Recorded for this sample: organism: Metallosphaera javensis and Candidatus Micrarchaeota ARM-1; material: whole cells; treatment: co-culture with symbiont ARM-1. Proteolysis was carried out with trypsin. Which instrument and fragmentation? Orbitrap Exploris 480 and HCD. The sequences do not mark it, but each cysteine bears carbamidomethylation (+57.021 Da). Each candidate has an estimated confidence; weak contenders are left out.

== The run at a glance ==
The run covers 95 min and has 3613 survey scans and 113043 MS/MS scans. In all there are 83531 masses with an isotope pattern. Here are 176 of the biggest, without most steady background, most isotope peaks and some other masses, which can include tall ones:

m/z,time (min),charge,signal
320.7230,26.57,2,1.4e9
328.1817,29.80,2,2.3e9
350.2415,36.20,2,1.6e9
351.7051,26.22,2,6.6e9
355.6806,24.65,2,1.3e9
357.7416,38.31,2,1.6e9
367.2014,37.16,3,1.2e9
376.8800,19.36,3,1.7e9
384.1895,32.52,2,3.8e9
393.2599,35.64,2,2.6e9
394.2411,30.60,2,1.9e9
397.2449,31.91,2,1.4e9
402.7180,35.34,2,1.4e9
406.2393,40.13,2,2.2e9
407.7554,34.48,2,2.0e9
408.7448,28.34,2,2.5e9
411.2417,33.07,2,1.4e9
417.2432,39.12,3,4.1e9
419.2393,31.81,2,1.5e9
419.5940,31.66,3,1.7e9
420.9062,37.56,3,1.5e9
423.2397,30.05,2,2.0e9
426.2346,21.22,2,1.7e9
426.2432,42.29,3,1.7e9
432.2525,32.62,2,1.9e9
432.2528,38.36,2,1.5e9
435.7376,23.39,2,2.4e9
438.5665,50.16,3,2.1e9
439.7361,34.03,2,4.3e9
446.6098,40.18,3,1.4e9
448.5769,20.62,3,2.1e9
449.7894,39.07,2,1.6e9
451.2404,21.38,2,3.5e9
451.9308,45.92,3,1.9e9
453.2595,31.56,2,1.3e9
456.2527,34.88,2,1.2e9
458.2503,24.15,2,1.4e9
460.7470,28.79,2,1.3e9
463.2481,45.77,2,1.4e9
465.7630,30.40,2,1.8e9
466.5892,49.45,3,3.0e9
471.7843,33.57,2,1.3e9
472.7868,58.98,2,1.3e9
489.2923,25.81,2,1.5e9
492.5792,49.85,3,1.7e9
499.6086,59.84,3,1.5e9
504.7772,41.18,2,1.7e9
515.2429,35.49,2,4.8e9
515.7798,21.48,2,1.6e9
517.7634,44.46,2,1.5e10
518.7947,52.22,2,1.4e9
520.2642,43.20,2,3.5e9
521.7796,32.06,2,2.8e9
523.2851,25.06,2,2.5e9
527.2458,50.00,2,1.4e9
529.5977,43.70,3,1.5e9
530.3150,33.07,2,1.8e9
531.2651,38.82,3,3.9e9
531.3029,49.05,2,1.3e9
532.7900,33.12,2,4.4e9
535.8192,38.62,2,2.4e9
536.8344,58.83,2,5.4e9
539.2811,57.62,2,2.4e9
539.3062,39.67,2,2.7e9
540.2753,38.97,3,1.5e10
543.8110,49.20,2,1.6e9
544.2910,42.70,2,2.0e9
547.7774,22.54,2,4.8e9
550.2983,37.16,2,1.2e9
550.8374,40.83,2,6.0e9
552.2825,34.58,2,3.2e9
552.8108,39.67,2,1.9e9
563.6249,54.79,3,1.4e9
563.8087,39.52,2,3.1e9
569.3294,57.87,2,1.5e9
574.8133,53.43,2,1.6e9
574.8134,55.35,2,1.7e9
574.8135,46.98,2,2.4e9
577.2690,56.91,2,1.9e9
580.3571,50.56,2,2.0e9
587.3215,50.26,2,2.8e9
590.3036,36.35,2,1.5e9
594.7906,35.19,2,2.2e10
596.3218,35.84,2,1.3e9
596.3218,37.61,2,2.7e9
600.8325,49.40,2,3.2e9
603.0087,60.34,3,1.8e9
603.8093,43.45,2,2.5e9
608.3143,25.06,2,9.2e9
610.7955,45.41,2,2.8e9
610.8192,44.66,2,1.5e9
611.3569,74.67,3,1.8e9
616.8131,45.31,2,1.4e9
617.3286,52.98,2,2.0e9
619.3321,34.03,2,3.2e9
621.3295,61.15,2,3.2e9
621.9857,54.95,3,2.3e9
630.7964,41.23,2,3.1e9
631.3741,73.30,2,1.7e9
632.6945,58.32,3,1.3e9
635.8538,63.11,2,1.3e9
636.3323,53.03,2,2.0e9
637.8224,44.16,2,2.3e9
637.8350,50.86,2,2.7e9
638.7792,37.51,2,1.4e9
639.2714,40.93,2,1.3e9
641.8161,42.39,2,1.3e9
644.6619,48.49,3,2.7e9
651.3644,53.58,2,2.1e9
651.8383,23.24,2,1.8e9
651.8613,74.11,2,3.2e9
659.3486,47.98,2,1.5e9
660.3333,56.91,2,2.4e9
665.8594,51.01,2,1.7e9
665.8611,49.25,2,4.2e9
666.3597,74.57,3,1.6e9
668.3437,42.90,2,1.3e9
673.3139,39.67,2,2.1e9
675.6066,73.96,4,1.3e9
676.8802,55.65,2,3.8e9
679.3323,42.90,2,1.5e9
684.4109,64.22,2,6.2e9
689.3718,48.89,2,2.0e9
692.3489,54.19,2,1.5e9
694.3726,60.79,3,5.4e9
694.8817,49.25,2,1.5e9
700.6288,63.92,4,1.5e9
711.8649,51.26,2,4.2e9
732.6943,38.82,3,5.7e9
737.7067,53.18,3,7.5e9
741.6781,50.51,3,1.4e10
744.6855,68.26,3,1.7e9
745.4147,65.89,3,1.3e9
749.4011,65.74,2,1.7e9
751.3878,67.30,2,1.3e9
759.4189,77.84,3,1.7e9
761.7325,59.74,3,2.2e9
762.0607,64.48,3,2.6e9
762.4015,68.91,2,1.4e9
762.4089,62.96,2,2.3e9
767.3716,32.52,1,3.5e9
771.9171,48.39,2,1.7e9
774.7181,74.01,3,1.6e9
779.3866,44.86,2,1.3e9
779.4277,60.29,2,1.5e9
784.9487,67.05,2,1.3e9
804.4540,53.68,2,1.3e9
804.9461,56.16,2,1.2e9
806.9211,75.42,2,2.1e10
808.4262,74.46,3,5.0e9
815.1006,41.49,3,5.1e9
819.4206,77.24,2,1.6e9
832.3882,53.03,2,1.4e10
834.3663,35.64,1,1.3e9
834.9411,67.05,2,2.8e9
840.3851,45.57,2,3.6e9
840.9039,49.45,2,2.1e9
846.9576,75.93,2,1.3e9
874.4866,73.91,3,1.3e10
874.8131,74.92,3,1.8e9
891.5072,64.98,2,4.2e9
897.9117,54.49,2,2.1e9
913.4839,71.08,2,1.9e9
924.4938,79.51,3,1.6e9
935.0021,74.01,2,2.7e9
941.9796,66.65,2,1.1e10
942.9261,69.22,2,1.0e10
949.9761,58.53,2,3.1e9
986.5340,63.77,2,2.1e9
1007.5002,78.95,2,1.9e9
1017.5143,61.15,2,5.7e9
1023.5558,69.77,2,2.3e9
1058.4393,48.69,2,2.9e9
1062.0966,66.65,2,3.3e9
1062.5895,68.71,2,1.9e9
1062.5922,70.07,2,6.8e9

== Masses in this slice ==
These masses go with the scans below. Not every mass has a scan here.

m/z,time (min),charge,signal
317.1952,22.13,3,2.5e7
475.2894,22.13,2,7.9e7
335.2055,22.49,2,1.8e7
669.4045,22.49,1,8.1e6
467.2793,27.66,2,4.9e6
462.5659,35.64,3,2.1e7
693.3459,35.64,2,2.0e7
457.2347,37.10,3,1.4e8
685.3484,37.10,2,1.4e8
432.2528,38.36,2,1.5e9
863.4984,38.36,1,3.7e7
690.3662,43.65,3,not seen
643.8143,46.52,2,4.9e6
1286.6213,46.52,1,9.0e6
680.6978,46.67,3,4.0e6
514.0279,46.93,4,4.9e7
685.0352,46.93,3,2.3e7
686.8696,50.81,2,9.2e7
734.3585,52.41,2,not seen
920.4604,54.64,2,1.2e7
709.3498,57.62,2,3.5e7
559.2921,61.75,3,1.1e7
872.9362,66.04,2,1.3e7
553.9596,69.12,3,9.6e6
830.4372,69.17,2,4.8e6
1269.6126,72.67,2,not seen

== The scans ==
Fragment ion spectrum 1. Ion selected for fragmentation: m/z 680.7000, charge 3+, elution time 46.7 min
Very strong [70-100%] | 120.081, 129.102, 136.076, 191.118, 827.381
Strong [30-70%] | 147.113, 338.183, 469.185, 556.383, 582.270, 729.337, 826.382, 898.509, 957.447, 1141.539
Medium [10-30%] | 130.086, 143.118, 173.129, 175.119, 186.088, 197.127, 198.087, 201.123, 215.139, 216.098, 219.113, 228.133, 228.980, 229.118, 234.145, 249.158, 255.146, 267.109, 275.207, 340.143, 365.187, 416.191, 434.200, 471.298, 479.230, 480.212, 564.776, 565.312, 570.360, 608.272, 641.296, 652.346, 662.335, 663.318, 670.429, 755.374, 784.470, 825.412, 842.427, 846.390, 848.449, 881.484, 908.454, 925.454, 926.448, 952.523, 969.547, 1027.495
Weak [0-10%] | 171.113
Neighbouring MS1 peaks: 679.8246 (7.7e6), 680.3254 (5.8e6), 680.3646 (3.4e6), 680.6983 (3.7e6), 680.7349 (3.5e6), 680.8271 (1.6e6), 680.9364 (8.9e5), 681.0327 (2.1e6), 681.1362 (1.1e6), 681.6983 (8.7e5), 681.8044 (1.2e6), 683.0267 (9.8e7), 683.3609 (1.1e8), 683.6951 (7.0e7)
Peak labels: [(147.113, "y1 +K"), (275.207, "y2 +K"), (556.383, "y5 +PAL"), (670.429, "y6 +N"), (784.470, "y7 +N"), (898.509, "y8 +N"), (969.547, "y9 +A"), (340.143, "b3 +MAH"), (469.185, "b4 +E"), (582.270, "b5 +I"), (729.337, "b6 +F"), (842.427, "b7 +I"), (957.447, "b8 +D"), (479.230, "b8^2"), (129.102, "y1-H2O"), (130.086, "y1-NH3"), (881.484, "y8-NH3"), (952.523, "y9-NH3"), (120.081, "imm F")]
Peptide: MAHEIFIDLANNNPALKK isolated at M+1
Match probability: 0.99

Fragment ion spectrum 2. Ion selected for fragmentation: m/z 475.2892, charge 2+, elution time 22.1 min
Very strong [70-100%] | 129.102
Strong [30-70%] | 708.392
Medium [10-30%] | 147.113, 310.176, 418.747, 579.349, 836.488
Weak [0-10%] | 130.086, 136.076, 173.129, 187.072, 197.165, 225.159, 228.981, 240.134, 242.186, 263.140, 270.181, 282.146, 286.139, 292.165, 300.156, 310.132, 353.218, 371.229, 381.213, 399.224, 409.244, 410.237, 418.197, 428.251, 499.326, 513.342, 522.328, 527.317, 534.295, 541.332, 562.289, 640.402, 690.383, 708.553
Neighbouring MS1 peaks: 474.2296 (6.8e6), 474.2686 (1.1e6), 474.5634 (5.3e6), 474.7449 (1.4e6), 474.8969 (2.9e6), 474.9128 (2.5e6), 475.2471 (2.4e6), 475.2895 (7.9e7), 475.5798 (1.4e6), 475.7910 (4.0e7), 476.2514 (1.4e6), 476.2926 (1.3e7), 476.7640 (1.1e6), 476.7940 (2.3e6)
Peak labels: [(147.113, "y1 +K"), (310.176, "y2 +Y"), (409.244, "y3 +V"), (522.328, "y4 +I"), (579.349, "y5 +G"), (708.392, "y6 +E"), (836.488, "y7 +K"), (418.747, "y7^2"), (242.186, "b2 +LK"), (371.229, "b3 +E"), (428.251, "b4 +G"), (541.332, "b5 +I"), (640.402, "b6 +V"), (129.102, "y1-H2O"), (130.086, "y1-NH3"), (292.165, "y2-H2O"), (690.383, "y6-H2O"), (225.159, "b2-NH3"), (353.218, "b3-H2O"), (410.237, "b4-H2O"), (513.342, "a5"), (187.072, "int EG"), (263.140, "int VY"), (270.181, "int GIV"), (282.146, "int EGI-H2O"), (300.156, "int EGI"), (399.224, "int EGIV"), (136.076, "imm Y")]
Peptide: LKEGIVYK
Match probability: 0.99

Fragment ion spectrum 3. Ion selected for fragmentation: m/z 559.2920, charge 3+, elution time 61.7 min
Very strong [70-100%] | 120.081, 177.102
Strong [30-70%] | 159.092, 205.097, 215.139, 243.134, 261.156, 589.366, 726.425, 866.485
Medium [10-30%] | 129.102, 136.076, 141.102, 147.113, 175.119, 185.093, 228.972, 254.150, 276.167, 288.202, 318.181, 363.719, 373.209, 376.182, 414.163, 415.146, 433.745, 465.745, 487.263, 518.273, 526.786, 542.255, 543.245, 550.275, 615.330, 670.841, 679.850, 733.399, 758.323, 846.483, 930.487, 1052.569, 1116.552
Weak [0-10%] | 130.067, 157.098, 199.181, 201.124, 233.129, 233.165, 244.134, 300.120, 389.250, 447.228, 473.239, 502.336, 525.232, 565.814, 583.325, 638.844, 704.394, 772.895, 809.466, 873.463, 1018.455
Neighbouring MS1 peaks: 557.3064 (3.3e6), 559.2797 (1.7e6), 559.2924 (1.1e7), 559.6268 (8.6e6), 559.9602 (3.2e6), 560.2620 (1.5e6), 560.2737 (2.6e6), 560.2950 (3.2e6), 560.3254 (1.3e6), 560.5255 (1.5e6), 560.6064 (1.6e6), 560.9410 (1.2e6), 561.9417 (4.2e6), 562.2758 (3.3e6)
Peak labels: [(175.119, "y1 +R"), (276.167, "y2 +T"), (389.250, "y3 +L"), (502.336, "y4 +L"), (589.366, "y5 +S"), (726.425, "y6 +H"), (363.719, "y6^2"), (873.463, "y7 +M(ox)"), (930.487, "y8 +G"), (465.745, "y8^2"), (1116.552, "y9 +W"), (615.330, "y10^2 +I"), (679.850, "y11^2 +E"), (205.097, "b2 +GF"), (318.181, "b3 +I"), (447.228, "b4 +E"), (809.466, "y7-CH4SO"), (866.485, "y8-CH4SO"), (433.745, "y8-CH4SO^2"), (1052.569, "y9-CH4SO"), (550.275, "y9-NH3^2"), (583.325, "y10-CH4SO^2"), (670.841, "y11-H2O^2"), (177.102, "a2"), (201.124, "int SL"), (215.139, "int LT"), (243.134, "int IE"), (120.081, "imm F"), (159.092, "imm W")]
Peptide: GFIEIWGM(ox)HSLLTR
Match probability: 0.99

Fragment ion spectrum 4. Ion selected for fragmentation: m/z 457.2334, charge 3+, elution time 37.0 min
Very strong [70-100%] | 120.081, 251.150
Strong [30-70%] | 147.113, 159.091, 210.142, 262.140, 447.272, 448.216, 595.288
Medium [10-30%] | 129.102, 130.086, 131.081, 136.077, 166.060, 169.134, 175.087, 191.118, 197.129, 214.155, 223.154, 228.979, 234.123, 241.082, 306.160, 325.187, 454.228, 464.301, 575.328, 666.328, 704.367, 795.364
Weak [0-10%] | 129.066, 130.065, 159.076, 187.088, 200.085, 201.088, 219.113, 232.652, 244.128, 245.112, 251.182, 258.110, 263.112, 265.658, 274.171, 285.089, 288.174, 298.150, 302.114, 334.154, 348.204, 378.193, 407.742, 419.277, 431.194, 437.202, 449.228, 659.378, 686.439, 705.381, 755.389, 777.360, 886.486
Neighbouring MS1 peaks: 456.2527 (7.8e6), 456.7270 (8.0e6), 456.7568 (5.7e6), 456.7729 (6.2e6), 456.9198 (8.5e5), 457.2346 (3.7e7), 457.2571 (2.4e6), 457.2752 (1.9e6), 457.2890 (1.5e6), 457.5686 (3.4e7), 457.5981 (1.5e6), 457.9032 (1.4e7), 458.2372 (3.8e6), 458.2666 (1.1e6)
Peak labels: [(147.113, "y1 +K"), (262.140, "y2 +D"), (448.216, "y3 +W"), (595.288, "y4 +F"), (298.150, "y4^2"), (666.328, "y5 +A"), (795.364, "y6 +E"), (251.150, "b2 +LH"), (348.204, "b3 +P"), (447.272, "b4 +V"), (575.328, "b5 +Q"), (288.174, "b5^2"), (704.367, "b6 +E"), (129.102, "y1-H2O"), (130.086, "y1-NH3"), (244.128, "y2-H2O"), (245.112, "y2-NH3"), (431.194, "y3-NH3"), (777.360, "y6-H2O"), (223.154, "a2"), (419.277, "a4"), (169.134, "int PV-CO"), (191.118, "int AF-CO"), (197.129, "int PV"), (201.088, "int EA"), (219.113, "int AF"), (258.110, "int QE"), (302.114, "int WD"), (306.160, "int FW-CO"), (325.187, "int PVQ"), (334.154, "int FW"), (454.228, "int PVQE"), (120.081, "imm F"), (159.091, "imm W")]
Peptide: LHPVQEAFWDK
Match probability: 0.99

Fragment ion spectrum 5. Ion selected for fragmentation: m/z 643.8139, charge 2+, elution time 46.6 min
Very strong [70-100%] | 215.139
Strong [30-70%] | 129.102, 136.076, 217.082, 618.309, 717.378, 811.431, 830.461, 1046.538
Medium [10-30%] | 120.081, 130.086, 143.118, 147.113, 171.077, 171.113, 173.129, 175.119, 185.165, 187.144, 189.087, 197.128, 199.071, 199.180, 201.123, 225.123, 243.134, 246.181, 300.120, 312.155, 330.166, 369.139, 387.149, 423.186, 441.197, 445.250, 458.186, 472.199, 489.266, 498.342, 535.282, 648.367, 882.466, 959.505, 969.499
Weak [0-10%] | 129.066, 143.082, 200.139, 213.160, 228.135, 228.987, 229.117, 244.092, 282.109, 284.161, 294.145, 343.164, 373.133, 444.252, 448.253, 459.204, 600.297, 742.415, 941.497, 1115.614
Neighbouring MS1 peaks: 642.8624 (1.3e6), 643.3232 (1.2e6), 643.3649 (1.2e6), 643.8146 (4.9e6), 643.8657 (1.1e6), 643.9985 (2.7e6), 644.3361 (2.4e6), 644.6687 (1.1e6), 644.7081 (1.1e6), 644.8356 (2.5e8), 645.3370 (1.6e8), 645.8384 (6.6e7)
Peak labels: [(175.119, "y1 +R"), (448.253, "y4 +SVS"), (535.282, "y5 +S"), (648.367, "y6 +I"), (811.431, "y7 +Y"), (882.466, "y8 +A"), (969.499, "y9 +S"), (217.082, "b2 +(ac)-SS"), (199.071, "b2-H2O"), (300.120, "b3-H2O"), (387.149, "b4-H2O"), (458.186, "b5-H2O"), (189.087, "a2"), (423.186, "int TSAY"), (136.076, "imm Y")]
Peptide: (ac)-SSTSAYISSVSR
Match probability: 0.99

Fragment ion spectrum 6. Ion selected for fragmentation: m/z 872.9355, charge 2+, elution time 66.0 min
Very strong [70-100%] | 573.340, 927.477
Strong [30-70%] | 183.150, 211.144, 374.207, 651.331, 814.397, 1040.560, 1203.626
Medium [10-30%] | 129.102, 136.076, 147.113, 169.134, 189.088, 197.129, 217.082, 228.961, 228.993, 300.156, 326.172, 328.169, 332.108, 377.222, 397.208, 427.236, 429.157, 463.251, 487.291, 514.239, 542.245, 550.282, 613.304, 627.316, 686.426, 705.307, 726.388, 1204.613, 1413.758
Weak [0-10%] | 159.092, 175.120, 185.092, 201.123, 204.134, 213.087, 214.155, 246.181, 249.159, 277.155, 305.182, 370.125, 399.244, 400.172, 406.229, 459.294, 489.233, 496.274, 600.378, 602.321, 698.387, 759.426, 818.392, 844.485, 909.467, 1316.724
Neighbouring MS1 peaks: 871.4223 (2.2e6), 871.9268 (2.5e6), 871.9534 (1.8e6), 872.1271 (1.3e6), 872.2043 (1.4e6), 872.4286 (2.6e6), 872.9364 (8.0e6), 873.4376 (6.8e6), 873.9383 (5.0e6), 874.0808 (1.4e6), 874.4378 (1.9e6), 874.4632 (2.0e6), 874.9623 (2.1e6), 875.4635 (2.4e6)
Peak labels: [(147.113, "y1 +K"), (204.134, "y2 +G"), (305.182, "y3 +T"), (406.229, "y4 +T"), (463.251, "y5 +G"), (550.282, "y6 +S"), (651.331, "y7 +T"), (814.397, "y8 +Y"), (927.477, "y9 +L"), (1040.560, "y10 +I"), (1203.626, "y11 +Y"), (602.321, "y11^2"), (1413.758, "y13 +PL"), (217.082, "b2 +SE"), (332.108, "b3 +D"), (429.157, "b4 +P"), (542.245, "b5 +L"), (705.307, "b6 +Y"), (818.392, "b7 +I"), (129.102, "y1-H2O"), (909.467, "y9-H2O"), (189.088, "a2"), (183.150, "int PL-CO"), (185.092, "int DP-CO"), (211.144, "int PL"), (213.087, "int DP"), (249.159, "int LY-CO"), (277.155, "int LY"), (326.172, "int DPL"), (374.207, "int PLY"), (487.291, "int PLYI"), (489.233, "int DPLY"), (600.378, "int PLYIL"), (136.076, "imm Y")]
Peptide: SEDPLYILYTSGTTGK
Match probability: 0.99

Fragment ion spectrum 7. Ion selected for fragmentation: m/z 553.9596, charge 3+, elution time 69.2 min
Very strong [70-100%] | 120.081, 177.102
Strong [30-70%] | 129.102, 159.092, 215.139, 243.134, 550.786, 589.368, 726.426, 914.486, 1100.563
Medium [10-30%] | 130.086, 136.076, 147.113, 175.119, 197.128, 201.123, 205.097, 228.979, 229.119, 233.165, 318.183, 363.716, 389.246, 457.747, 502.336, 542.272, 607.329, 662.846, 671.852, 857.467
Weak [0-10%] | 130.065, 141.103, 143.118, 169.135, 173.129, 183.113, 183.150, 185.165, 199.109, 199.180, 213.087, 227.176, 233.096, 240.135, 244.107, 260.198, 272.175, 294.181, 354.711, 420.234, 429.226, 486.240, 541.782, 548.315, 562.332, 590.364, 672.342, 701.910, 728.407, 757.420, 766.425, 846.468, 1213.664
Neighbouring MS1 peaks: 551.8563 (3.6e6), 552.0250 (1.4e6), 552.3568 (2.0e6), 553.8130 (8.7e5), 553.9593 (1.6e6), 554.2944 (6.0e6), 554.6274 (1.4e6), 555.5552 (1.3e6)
Compared with scan 3, the neutral mass is about 16.00 Da lighter. Recurring here: that scan's b2, b3, y1, y3, y4, y5, y6 and y6^2. Shifted by that mass, divided by the ion's charge: scan 3's y7 to 857.467, y8 to 914.486, y8^2 to 457.747, y9 to 1100.563, y10^2 to 607.329.
Peak labels: [(175.119, "y1 +R"), (389.246, "y3 +LT"), (502.336, "y4 +L"), (589.368, "y5 +S"), (726.426, "y6 +H"), (363.716, "y6^2"), (857.467, "y7 +M"), (914.486, "y8 +G"), (457.747, "y8^2"), (1100.563, "y9 +W"), (550.786, "y9^2"), (1213.664, "y10 +I"), (607.329, "y10^2"), (671.852, "y11^2 +E"), (205.097, "b2 +GF"), (318.183, "b3 +I"), (354.711, "y6-H2O^2"), (420.234, "y7-H2O^2"), (541.782, "y9-H2O^2"), (542.272, "y9-NH3^2"), (662.846, "y11-H2O^2"), (177.102, "a2"), (173.129, "int SL-CO"), (183.113, "int SL-H2O"), (197.128, "int LT-H2O"), (199.180, "int LL-CO"), (201.123, "int SL"), (215.139, "int LT"), (227.176, "int LL"), (243.134, "int IE"), (244.107, "int WG"), (120.081, "imm F"), (159.092, "imm W")]
Peptide: GFIEIWGMHSLLTR
Match probability: 0.99

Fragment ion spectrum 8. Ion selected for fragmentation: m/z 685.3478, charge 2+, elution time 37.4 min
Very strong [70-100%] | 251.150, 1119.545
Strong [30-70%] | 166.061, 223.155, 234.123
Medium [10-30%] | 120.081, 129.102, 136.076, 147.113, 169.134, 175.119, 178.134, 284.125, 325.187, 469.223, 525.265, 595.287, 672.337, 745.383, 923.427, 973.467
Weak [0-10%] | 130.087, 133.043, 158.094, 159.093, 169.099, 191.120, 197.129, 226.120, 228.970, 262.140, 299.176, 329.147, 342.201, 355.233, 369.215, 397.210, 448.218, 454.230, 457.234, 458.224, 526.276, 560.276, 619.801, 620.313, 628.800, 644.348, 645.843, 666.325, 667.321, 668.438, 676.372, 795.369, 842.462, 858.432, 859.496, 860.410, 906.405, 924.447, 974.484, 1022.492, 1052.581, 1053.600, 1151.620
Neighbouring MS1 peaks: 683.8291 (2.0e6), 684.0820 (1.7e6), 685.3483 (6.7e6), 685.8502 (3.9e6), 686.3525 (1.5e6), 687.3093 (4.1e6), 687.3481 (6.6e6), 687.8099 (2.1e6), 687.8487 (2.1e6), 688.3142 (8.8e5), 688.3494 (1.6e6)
Same neutral mass as scan 4, in a different charge state and at about the same time. Shared peaks include that scan's b2, y1, y2, y3, y4, y5 and y6.
Peak labels: [(147.113, "y1 +K"), (262.140, "y2 +D"), (448.218, "y3 +W"), (595.287, "y4 +F"), (666.325, "y5 +A"), (795.369, "y6 +E"), (923.427, "y7 +Q"), (1022.492, "y8 +V"), (1119.545, "y9 +P"), (560.276, "y9^2"), (628.800, "y10^2 +H"), (251.150, "b2 +LH"), (129.102, "y1-H2O"), (130.087, "y1-NH3"), (906.405, "y7-NH3"), (619.801, "y10-H2O^2"), (223.155, "a2"), (169.134, "int PV-CO"), (197.129, "int PV"), (325.187, "int PVQ"), (329.147, "int QEA"), (454.230, "int PVQE"), (525.265, "int PVQEA"), (672.337, "int PVQEAF"), (120.081, "imm F"), (159.093, "imm W")]
Peptide: LHPVQEAFWDK
Match probability: 0.99

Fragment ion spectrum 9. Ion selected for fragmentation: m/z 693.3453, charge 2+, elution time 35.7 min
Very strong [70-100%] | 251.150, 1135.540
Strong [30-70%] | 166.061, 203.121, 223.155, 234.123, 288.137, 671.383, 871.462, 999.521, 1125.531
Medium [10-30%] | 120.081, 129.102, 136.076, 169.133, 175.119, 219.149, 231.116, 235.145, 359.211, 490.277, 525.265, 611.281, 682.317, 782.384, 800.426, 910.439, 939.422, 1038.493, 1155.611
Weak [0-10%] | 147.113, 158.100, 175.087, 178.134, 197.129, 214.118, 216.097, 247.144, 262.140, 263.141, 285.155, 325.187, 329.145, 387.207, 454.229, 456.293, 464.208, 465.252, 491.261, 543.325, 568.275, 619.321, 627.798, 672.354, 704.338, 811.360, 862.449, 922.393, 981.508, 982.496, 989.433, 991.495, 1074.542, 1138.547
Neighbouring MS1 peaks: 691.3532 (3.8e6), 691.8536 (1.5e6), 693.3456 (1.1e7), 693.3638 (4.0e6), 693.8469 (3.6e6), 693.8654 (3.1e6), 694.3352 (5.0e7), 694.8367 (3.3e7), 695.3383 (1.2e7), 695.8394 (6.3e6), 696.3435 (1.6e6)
Compared with scan 8, the neutral mass is about 15.99 Da heavier. Recurring here: scan 8's b2, y1 and y2. Moved by the same mass: that scan's y3 to 464.208, y4 to 611.281, y5 to 682.317, y6 to 811.360, y7 to 939.422.
Peak labels: [(147.113, "y1 +K"), (262.140, "y2 +D"), (464.208, "y3 +W(ox)"), (611.281, "y4 +F"), (682.317, "y5 +A"), (811.360, "y6 +E"), (939.422, "y7 +Q"), (1038.493, "y8 +V"), (1135.540, "y9 +P"), (568.275, "y9^2"), (251.150, "b2 +LH"), (129.102, "y1-H2O"), (922.393, "y7-NH3"), (627.798, "y10-H2O^2"), (223.155, "a2"), (325.187, "int PVQ"), (329.145, "int QEA"), (454.229, "int PVQE"), (525.265, "int PVQEA"), (120.081, "imm F")]
Peptide: LHPVQEAFW(ox)DK
Match probability: 0.90

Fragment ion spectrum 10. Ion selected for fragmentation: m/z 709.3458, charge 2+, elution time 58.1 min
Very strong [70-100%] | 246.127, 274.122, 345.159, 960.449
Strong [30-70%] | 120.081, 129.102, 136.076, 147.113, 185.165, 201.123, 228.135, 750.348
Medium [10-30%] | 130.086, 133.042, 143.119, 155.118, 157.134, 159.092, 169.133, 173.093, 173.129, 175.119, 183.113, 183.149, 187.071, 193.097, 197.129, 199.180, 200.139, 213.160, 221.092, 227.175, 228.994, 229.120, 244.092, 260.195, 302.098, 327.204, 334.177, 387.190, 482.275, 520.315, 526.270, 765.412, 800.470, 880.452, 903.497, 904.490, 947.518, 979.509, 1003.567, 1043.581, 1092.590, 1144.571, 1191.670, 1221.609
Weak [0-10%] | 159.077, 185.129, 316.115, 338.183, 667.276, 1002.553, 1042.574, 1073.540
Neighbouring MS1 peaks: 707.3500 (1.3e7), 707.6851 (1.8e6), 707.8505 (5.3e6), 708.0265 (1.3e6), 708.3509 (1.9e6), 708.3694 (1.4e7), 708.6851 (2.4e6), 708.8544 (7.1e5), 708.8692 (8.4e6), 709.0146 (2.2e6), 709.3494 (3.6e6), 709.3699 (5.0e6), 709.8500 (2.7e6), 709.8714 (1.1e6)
Peak labels: [(147.113, "y1 +K"), (526.270, "y4 +TMF"), (960.449, "y8"), (1073.540, "y9 +I"), (1144.571, "y10 +A"), (274.122, "b2 +CI"), (345.159, "b3 +A"), (129.102, "y1-H2O"), (130.086, "y1-NH3"), (133.042, "a1"), (246.127, "a2"), (667.276, "int PSSYTM"), (120.081, "imm F"), (136.076, "imm Y")]
Peptide: CIAIPSSYTMFK
Match probability: 0.90

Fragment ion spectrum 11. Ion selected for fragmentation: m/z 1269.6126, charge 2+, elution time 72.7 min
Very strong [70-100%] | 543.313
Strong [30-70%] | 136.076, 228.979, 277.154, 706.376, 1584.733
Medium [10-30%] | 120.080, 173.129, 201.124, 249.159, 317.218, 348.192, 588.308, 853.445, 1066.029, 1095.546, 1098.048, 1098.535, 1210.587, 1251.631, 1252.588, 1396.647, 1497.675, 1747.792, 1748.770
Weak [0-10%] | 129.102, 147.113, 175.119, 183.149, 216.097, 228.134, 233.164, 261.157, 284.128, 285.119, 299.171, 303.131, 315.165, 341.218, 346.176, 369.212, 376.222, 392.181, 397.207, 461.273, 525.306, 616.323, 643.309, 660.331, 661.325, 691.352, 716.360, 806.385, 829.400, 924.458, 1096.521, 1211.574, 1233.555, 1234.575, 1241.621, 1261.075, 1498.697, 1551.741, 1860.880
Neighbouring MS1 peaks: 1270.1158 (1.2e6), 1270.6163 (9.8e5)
Peak labels: [(147.113, "y1 +K"), (317.218, "y3 +GL"), (543.313, "y5 +PE"), (706.376, "y6 +Y"), (853.445, "y7 +F"), (1095.546, "y9 +NQ"), (1396.647, "y11 +WD"), (1584.733, "y13 +ST"), (1747.792, "y14 +Y"), (1860.880, "y15 +L"), (277.154, "b2 +IY"), (376.222, "b3 +V"), (129.102, "y1-H2O"), (525.306, "y5-H2O"), (660.331, "b6-H2O"), (661.325, "b6-NH3"), (249.159, "a2"), (173.129, "int VT-CO"), (201.124, "int VT"), (216.097, "int TN"), (285.119, "int TNS-H2O"), (303.131, "int TNS"), (315.165, "int VTN"), (397.207, "int PEGL"), (120.080, "imm F"), (136.076, "imm Y")]
Peptide: IYVTNSLYSTWDNQFYPEGLK
Match probability: 0.99

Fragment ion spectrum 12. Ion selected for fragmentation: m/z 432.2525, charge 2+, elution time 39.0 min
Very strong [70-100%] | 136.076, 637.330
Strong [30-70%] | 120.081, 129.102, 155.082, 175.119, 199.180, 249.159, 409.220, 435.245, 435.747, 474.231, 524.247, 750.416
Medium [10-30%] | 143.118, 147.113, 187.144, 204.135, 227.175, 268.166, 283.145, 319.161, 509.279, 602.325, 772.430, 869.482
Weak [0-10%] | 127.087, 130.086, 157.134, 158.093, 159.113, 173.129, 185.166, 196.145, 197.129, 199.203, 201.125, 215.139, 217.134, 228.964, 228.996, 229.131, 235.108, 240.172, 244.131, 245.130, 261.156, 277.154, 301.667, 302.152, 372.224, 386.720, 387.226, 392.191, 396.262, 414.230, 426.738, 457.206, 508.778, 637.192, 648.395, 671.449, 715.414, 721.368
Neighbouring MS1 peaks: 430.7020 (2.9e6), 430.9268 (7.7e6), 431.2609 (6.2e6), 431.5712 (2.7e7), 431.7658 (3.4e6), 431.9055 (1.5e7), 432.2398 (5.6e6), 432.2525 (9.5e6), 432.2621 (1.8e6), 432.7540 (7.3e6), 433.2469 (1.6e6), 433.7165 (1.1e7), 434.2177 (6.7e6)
Peak labels: [(175.119, "y1 +R"), (409.220, "y3 +YA"), (524.247, "y4 +D"), (637.330, "y5 +I"), (750.416, "y6 +L"), (227.175, "b2 +IL"), (158.093, "y1-NH3"), (229.131, "y2-NH3"), (392.191, "y3-NH3"), (199.180, "a2"), (235.108, "int YA"), (136.076, "imm Y")]
Peptide: ILIDYAR
Match probability: 0.90

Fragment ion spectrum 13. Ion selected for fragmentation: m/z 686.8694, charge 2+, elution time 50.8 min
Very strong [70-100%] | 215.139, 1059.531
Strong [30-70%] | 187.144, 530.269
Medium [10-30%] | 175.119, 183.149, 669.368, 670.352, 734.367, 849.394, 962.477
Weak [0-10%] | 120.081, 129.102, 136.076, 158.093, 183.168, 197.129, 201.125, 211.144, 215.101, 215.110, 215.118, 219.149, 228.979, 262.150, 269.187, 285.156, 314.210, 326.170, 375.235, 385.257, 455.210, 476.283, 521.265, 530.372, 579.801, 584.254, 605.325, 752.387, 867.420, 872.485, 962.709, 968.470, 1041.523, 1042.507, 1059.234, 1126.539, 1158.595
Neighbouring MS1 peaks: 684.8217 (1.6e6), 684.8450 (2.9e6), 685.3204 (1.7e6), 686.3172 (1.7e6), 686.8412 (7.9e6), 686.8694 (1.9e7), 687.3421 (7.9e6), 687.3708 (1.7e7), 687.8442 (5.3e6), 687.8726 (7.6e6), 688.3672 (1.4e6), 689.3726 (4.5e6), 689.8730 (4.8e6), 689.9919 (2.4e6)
Peak labels: [(175.119, "y1 +R"), (262.150, "y2 +S"), (375.235, "y3 +L"), (476.283, "y4 +T"), (605.325, "y5 +E"), (734.367, "y6 +E"), (849.394, "y7 +D"), (962.477, "y8 +L"), (1059.531, "y9 +P"), (530.269, "y9^2"), (1158.595, "y10 +V"), (579.801, "y10^2"), (215.139, "b2 +TL"), (314.210, "b3 +V"), (158.093, "y1-NH3"), (1041.523, "y9-H2O"), (1042.507, "y9-NH3"), (521.265, "y9-H2O^2"), (197.129, "b2-H2O"), (187.144, "a2"), (183.149, "int PL-CO"), (201.125, "int LS"), (211.144, "int PL"), (326.170, "int PLD"), (455.210, "int PLDE"), (584.254, "int PLDEE")]
Peptide: TLVPLDEETLSR
Match probability: 0.99

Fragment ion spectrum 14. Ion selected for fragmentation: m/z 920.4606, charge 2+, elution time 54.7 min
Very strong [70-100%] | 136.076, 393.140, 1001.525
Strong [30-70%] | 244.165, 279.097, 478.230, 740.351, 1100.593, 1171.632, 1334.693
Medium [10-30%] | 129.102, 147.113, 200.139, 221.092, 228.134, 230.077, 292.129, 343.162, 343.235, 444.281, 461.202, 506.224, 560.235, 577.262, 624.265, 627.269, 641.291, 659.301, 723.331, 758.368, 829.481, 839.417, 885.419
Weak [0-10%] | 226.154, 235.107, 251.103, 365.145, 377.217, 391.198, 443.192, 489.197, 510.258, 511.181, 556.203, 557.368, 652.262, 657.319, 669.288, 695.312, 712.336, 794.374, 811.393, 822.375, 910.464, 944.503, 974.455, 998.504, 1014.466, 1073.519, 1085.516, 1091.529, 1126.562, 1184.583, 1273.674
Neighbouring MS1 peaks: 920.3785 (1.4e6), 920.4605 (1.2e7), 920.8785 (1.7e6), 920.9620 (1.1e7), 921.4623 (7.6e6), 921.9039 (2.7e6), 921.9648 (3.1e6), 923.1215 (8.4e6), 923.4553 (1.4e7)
Peak labels: [(147.113, "y1 +K"), (244.165, "y2 +P"), (343.235, "y3 +V"), (444.281, "y4 +T"), (557.368, "y5 +L"), (829.481, "y8 +SNA"), (944.503, "y9 +D"), (1001.525, "y10 +G"), (1100.593, "y11 +V"), (1171.632, "y12 +A"), (1334.693, "y13 +Y"), (279.097, "b2 +YD"), (393.140, "b3 +N"), (506.224, "b4 +I"), (669.288, "b5 +Y"), (129.102, "y1-H2O"), (226.154, "y2-H2O"), (489.197, "b4-NH3"), (652.262, "b5-NH3"), (251.103, "a2"), (365.145, "a3"), (478.230, "a4"), (641.291, "a5"), (200.139, "int NI-CO"), (228.134, "int NI"), (230.077, "int DN"), (235.107, "int YA"), (343.162, "int DNI"), (391.198, "int NIY"), (136.076, "imm Y")]
Peptide: YDNIYAVGDSNALTVPK
Match probability: 0.99

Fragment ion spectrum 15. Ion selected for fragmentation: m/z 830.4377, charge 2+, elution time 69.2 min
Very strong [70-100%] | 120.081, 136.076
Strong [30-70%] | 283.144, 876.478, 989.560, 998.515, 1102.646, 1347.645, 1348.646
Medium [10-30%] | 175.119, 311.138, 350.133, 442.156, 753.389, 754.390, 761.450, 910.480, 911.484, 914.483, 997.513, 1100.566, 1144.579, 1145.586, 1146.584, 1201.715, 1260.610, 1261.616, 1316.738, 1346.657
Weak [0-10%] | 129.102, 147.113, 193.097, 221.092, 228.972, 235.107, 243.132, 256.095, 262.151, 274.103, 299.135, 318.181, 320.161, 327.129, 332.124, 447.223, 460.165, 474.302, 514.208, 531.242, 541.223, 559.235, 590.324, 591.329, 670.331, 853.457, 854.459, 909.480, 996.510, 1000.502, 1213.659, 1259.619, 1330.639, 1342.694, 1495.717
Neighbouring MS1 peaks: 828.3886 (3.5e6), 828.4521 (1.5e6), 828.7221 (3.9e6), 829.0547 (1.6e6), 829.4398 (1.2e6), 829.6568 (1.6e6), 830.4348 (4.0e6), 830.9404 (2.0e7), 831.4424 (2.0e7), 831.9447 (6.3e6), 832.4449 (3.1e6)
Same neutral mass as scan 7, in a different charge state and at about the same time. The peaks in common include scan 7's b3, y1, y8, y9 and y10.
Peak labels: [(175.119, "y1 +R"), (914.483, "y8"), (1100.566, "y9 +W"), (1213.659, "y10 +I"), (1342.694, "y11 +E"), (318.181, "b3 +GFI"), (447.223, "b4 +E"), (120.081, "imm F")]
Peptide: GFIEIWGMHSLLTR
Match probability: 0.90

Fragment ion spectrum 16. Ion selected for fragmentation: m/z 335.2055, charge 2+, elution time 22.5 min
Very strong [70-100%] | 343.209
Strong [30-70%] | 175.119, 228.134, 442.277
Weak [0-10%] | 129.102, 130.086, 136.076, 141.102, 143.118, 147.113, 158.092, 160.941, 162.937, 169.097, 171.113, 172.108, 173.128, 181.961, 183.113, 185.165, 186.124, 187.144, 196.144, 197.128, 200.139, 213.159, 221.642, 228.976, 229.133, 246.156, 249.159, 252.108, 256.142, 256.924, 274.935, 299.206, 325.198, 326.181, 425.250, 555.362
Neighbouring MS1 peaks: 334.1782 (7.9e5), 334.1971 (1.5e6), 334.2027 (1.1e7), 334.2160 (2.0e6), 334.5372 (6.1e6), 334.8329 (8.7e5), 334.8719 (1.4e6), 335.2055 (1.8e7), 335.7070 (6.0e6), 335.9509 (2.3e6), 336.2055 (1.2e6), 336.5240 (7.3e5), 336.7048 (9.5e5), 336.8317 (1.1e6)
Peak labels: [(175.119, "y1 +R"), (246.156, "y2 +A"), (343.209, "y3 +P"), (442.277, "y4 +V"), (221.642, "y4^2"), (555.362, "y5 +L"), (228.134, "b3 +GGL"), (158.092, "y1-NH3"), (325.198, "y3-H2O"), (326.181, "y3-NH3"), (425.250, "y4-NH3"), (200.139, "a3"), (141.102, "int PA-CO"), (143.118, "int GL-CO"), (169.097, "int PA"), (171.113, "int GL"), (185.165, "int LV-CO"), (197.128, "int VP"), (213.159, "int LV")]
Peptide: GGLVPAR
Match probability: 0.85

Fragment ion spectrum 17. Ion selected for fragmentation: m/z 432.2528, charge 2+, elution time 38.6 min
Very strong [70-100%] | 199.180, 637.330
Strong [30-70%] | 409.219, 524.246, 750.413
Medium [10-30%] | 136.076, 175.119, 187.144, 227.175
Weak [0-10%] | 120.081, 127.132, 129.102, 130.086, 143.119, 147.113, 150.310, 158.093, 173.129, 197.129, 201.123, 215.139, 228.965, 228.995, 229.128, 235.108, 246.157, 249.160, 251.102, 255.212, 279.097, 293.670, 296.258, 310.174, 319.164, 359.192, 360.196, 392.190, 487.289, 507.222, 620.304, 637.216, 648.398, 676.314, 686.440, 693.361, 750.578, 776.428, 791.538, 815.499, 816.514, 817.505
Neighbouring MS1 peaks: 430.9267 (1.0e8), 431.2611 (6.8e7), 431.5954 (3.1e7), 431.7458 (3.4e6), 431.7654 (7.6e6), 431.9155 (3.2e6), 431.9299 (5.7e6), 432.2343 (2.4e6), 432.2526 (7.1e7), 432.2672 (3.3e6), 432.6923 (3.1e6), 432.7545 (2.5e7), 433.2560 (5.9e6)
Same precursor as scan 12 and at about the same time. Recurring here: scan 12's b2, y1, y3, y4, y5 and y6.
Peak labels: [(175.119, "y1 +R"), (246.157, "y2 +A"), (409.219, "y3 +Y"), (524.246, "y4 +D"), (637.330, "y5 +I"), (750.413, "y6 +L"), (227.175, "b2 +IL"), (158.093, "y1-NH3"), (229.128, "y2-NH3"), (392.190, "y3-NH3"), (507.222, "y4-NH3"), (620.304, "y5-NH3"), (199.180, "a2"), (235.108, "int YA"), (251.102, "int DY-CO"), (279.097, "int DY"), (136.076, "imm Y")]
Peptide: ILIDYAR
Match probability: 0.95

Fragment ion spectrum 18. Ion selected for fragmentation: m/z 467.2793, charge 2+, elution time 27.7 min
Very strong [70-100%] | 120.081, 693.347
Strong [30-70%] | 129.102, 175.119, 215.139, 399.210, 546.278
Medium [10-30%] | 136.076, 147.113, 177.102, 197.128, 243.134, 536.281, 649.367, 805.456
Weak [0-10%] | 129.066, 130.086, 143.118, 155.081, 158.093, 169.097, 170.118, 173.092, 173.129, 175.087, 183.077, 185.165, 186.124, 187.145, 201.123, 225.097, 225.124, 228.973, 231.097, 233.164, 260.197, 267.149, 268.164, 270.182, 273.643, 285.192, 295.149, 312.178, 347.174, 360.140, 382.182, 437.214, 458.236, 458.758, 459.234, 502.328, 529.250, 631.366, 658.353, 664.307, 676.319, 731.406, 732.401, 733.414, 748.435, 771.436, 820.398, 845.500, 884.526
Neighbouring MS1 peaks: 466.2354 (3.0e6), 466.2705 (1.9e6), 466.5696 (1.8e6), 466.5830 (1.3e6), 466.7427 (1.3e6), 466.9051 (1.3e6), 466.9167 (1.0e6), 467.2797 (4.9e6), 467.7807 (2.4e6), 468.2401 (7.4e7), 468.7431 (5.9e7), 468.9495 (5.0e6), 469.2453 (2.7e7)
Peak labels: [(175.119, "y1 +R"), (437.214, "y3 +FD"), (536.281, "y4 +V"), (649.367, "y5 +I"), (748.435, "y6 +V"), (805.456, "y7 +G"), (186.124, "b2 +KG"), (285.192, "b3 +V"), (158.093, "y1-NH3"), (731.406, "y6-NH3"), (169.097, "b2-NH3"), (268.164, "b3-NH3"), (270.182, "int GVI"), (120.081, "imm F")]
Peptide: KGVIVFDR
Match probability: 0.99

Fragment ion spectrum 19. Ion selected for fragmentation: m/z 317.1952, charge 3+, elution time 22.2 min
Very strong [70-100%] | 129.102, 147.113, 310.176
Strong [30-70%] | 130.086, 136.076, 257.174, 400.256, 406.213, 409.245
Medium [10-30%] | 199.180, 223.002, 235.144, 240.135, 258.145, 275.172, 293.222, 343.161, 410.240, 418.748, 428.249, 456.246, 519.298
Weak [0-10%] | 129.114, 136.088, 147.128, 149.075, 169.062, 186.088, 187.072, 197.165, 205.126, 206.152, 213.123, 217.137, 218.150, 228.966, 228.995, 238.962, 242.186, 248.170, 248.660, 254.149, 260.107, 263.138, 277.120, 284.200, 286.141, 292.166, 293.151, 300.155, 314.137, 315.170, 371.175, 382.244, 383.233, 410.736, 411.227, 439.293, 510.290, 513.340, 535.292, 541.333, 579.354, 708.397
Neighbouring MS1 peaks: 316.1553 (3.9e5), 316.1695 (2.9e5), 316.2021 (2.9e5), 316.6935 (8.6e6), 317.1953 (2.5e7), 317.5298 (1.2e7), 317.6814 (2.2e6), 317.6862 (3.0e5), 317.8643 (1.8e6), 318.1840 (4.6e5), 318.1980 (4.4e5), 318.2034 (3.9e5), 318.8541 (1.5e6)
The same neutral mass as scan 2, at another charge and at about the same time. Recurring here: that scan's b4, b5, y1, y2, y3, y5, y6 and y7^2.
Peak labels: [(147.113, "y1 +K"), (310.176, "y2 +Y"), (409.245, "y3 +V"), (205.126, "y3^2"), (579.354, "y5 +GI"), (708.397, "y6 +E"), (418.748, "y7^2 +K"), (242.186, "b2 +LK"), (428.249, "b4 +EG"), (541.333, "b5 +I"), (129.102, "y1-H2O"), (130.086, "y1-NH3"), (292.166, "y2-H2O"), (293.151, "y2-NH3"), (410.240, "b4-H2O"), (411.227, "b4-NH3"), (400.256, "a4"), (513.340, "a5"), (169.062, "int EG-H2O"), (187.072, "int EG"), (235.144, "int VY-CO"), (240.135, "int KE-H2O"), (258.145, "int KE"), (263.138, "int VY"), (300.155, "int EGI"), (136.076, "imm Y")]
Peptide: LKEGIVYK
Match probability: 0.99

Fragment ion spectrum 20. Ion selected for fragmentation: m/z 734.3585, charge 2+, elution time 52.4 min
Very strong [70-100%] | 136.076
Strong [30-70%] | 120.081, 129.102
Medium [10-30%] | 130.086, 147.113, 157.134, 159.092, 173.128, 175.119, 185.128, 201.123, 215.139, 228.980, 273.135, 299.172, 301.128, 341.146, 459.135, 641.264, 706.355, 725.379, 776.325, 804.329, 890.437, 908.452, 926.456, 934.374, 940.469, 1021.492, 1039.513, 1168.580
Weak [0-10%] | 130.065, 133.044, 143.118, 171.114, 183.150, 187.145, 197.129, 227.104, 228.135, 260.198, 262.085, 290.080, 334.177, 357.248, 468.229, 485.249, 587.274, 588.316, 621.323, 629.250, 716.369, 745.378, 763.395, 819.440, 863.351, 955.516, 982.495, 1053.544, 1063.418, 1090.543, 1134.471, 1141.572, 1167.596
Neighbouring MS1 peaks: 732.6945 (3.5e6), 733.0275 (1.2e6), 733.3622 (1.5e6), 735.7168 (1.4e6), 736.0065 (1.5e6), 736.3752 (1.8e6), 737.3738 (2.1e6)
Peak labels: [(147.113, "y1 +K"), (940.469, "y8"), (1053.544, "y9 +L"), (1167.596, "y10 +N"), (301.128, "b2 +NW"), (129.102, "y1-H2O"), (130.086, "y1-NH3"), (273.135, "a2"), (136.076, "imm Y"), (159.092, "imm W")]
Peptide: NWNLSYETVDVK
Match probability: 0.90

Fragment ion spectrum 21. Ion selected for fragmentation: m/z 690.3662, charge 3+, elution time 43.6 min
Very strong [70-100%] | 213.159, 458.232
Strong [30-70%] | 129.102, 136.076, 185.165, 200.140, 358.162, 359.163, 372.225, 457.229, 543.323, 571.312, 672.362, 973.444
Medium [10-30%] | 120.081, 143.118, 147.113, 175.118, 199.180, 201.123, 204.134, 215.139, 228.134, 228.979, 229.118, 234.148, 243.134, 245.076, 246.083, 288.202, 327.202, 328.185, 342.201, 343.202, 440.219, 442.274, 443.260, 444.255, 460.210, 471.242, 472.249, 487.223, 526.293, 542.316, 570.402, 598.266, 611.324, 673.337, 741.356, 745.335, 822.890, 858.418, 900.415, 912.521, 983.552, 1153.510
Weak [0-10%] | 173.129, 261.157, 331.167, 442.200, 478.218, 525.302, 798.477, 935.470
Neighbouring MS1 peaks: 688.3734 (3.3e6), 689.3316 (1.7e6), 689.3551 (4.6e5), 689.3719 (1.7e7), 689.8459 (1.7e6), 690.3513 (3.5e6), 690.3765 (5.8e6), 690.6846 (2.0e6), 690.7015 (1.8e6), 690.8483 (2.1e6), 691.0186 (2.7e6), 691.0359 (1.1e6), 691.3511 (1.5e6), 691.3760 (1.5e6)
Peak labels: [(147.113, "y1 +K"), (570.402, "y5"), (798.477, "y7 +NN"), (912.521, "y8 +N"), (983.552, "y9 +A"), (598.266, "b5"), (745.335, "b6 +F"), (858.418, "b7 +I"), (973.444, "b8 +D"), (487.223, "b8^2"), (129.102, "y1-H2O"), (478.218, "b8-H2O^2"), (741.356, "b13-H2O^2"), (120.081, "imm F")]
Peptide: M(ox)AHEIFIDLANNNPALK(me)K
Match probability: 0.30

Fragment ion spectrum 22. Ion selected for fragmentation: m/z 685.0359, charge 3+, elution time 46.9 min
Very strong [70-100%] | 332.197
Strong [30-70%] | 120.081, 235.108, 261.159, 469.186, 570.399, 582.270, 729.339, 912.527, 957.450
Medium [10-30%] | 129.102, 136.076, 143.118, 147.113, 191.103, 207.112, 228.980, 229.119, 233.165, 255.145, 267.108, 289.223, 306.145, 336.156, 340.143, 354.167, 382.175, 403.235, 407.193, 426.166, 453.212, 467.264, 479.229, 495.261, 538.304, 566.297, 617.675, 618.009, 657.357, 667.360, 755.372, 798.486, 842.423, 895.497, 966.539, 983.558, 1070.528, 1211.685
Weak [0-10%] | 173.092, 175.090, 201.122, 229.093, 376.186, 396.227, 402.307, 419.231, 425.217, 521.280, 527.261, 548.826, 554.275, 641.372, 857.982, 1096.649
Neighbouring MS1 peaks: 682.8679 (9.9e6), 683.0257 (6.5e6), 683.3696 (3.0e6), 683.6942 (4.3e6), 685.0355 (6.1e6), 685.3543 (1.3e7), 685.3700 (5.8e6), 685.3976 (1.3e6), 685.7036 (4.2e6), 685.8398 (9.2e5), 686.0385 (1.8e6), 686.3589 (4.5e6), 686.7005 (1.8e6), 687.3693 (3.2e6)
Peak labels: [(147.113, "y1 +K"), (289.223, "y2 +K(me)"), (402.307, "y3 +L"), (570.399, "y5 +PA"), (798.486, "y7 +NN"), (912.527, "y8 +N"), (983.558, "y9 +A"), (1096.649, "y10 +L"), (548.826, "y10^2"), (1211.685, "y11 +D"), (617.675, "y16^3"), (340.143, "b3 +MAH"), (469.186, "b4 +E"), (582.270, "b5 +I"), (729.339, "b6 +F"), (842.423, "b7 +I"), (957.450, "b8 +D"), (479.229, "b8^2"), (1070.528, "b9 +L"), (129.102, "y1-H2O"), (895.497, "y8-NH3"), (966.539, "y9-NH3"), (175.090, "a2"), (554.275, "a5"), (376.186, "int FID"), (396.227, "int NPAL"), (527.261, "int HEIF"), (120.081, "imm F"), (618.009, "y16^3 isotope")]
Peptide: MAHEIFIDLANNNPALK(me)K
Match probability: 0.90

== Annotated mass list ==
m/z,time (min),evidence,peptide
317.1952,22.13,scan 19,LKEGIVYK
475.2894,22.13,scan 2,LKEGIVYK
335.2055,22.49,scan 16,GGLVPAR
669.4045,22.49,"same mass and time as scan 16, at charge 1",GGLVPAR
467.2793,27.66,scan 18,KGVIVFDR
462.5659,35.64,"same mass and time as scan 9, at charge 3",LHPVQEAFW(ox)DK
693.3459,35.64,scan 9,LHPVQEAFW(ox)DK
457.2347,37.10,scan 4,LHPVQEAFWDK
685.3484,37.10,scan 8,LHPVQEAFWDK
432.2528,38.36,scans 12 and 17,ILIDYAR
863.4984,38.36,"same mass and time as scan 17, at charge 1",ILIDYAR
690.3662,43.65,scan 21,M(ox)AHEIFIDLANNNPALK(me)K (only a guess)
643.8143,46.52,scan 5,(ac)-SSTSAYISSVSR
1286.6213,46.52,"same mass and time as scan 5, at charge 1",(ac)-SSTSAYISSVSR
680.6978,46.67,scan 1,MAHEIFIDLANNNPALKK isolated at M+1
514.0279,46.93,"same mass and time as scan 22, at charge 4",MAHEIFIDLANNNPALK(me)K
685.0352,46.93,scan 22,MAHEIFIDLANNNPALK(me)K
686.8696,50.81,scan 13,TLVPLDEETLSR
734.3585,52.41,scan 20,NWNLSYETVDVK
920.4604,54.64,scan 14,YDNIYAVGDSNALTVPK
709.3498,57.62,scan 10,CIAIPSSYTMFK
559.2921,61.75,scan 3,GFIEIWGM(ox)HSLLTR
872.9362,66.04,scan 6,SEDPLYILYTSGTTGK
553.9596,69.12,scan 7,GFIEIWGMHSLLTR
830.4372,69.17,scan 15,GFIEIWGMHSLLTR
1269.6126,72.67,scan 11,IYVTNSLYSTWDNQFYPEGLK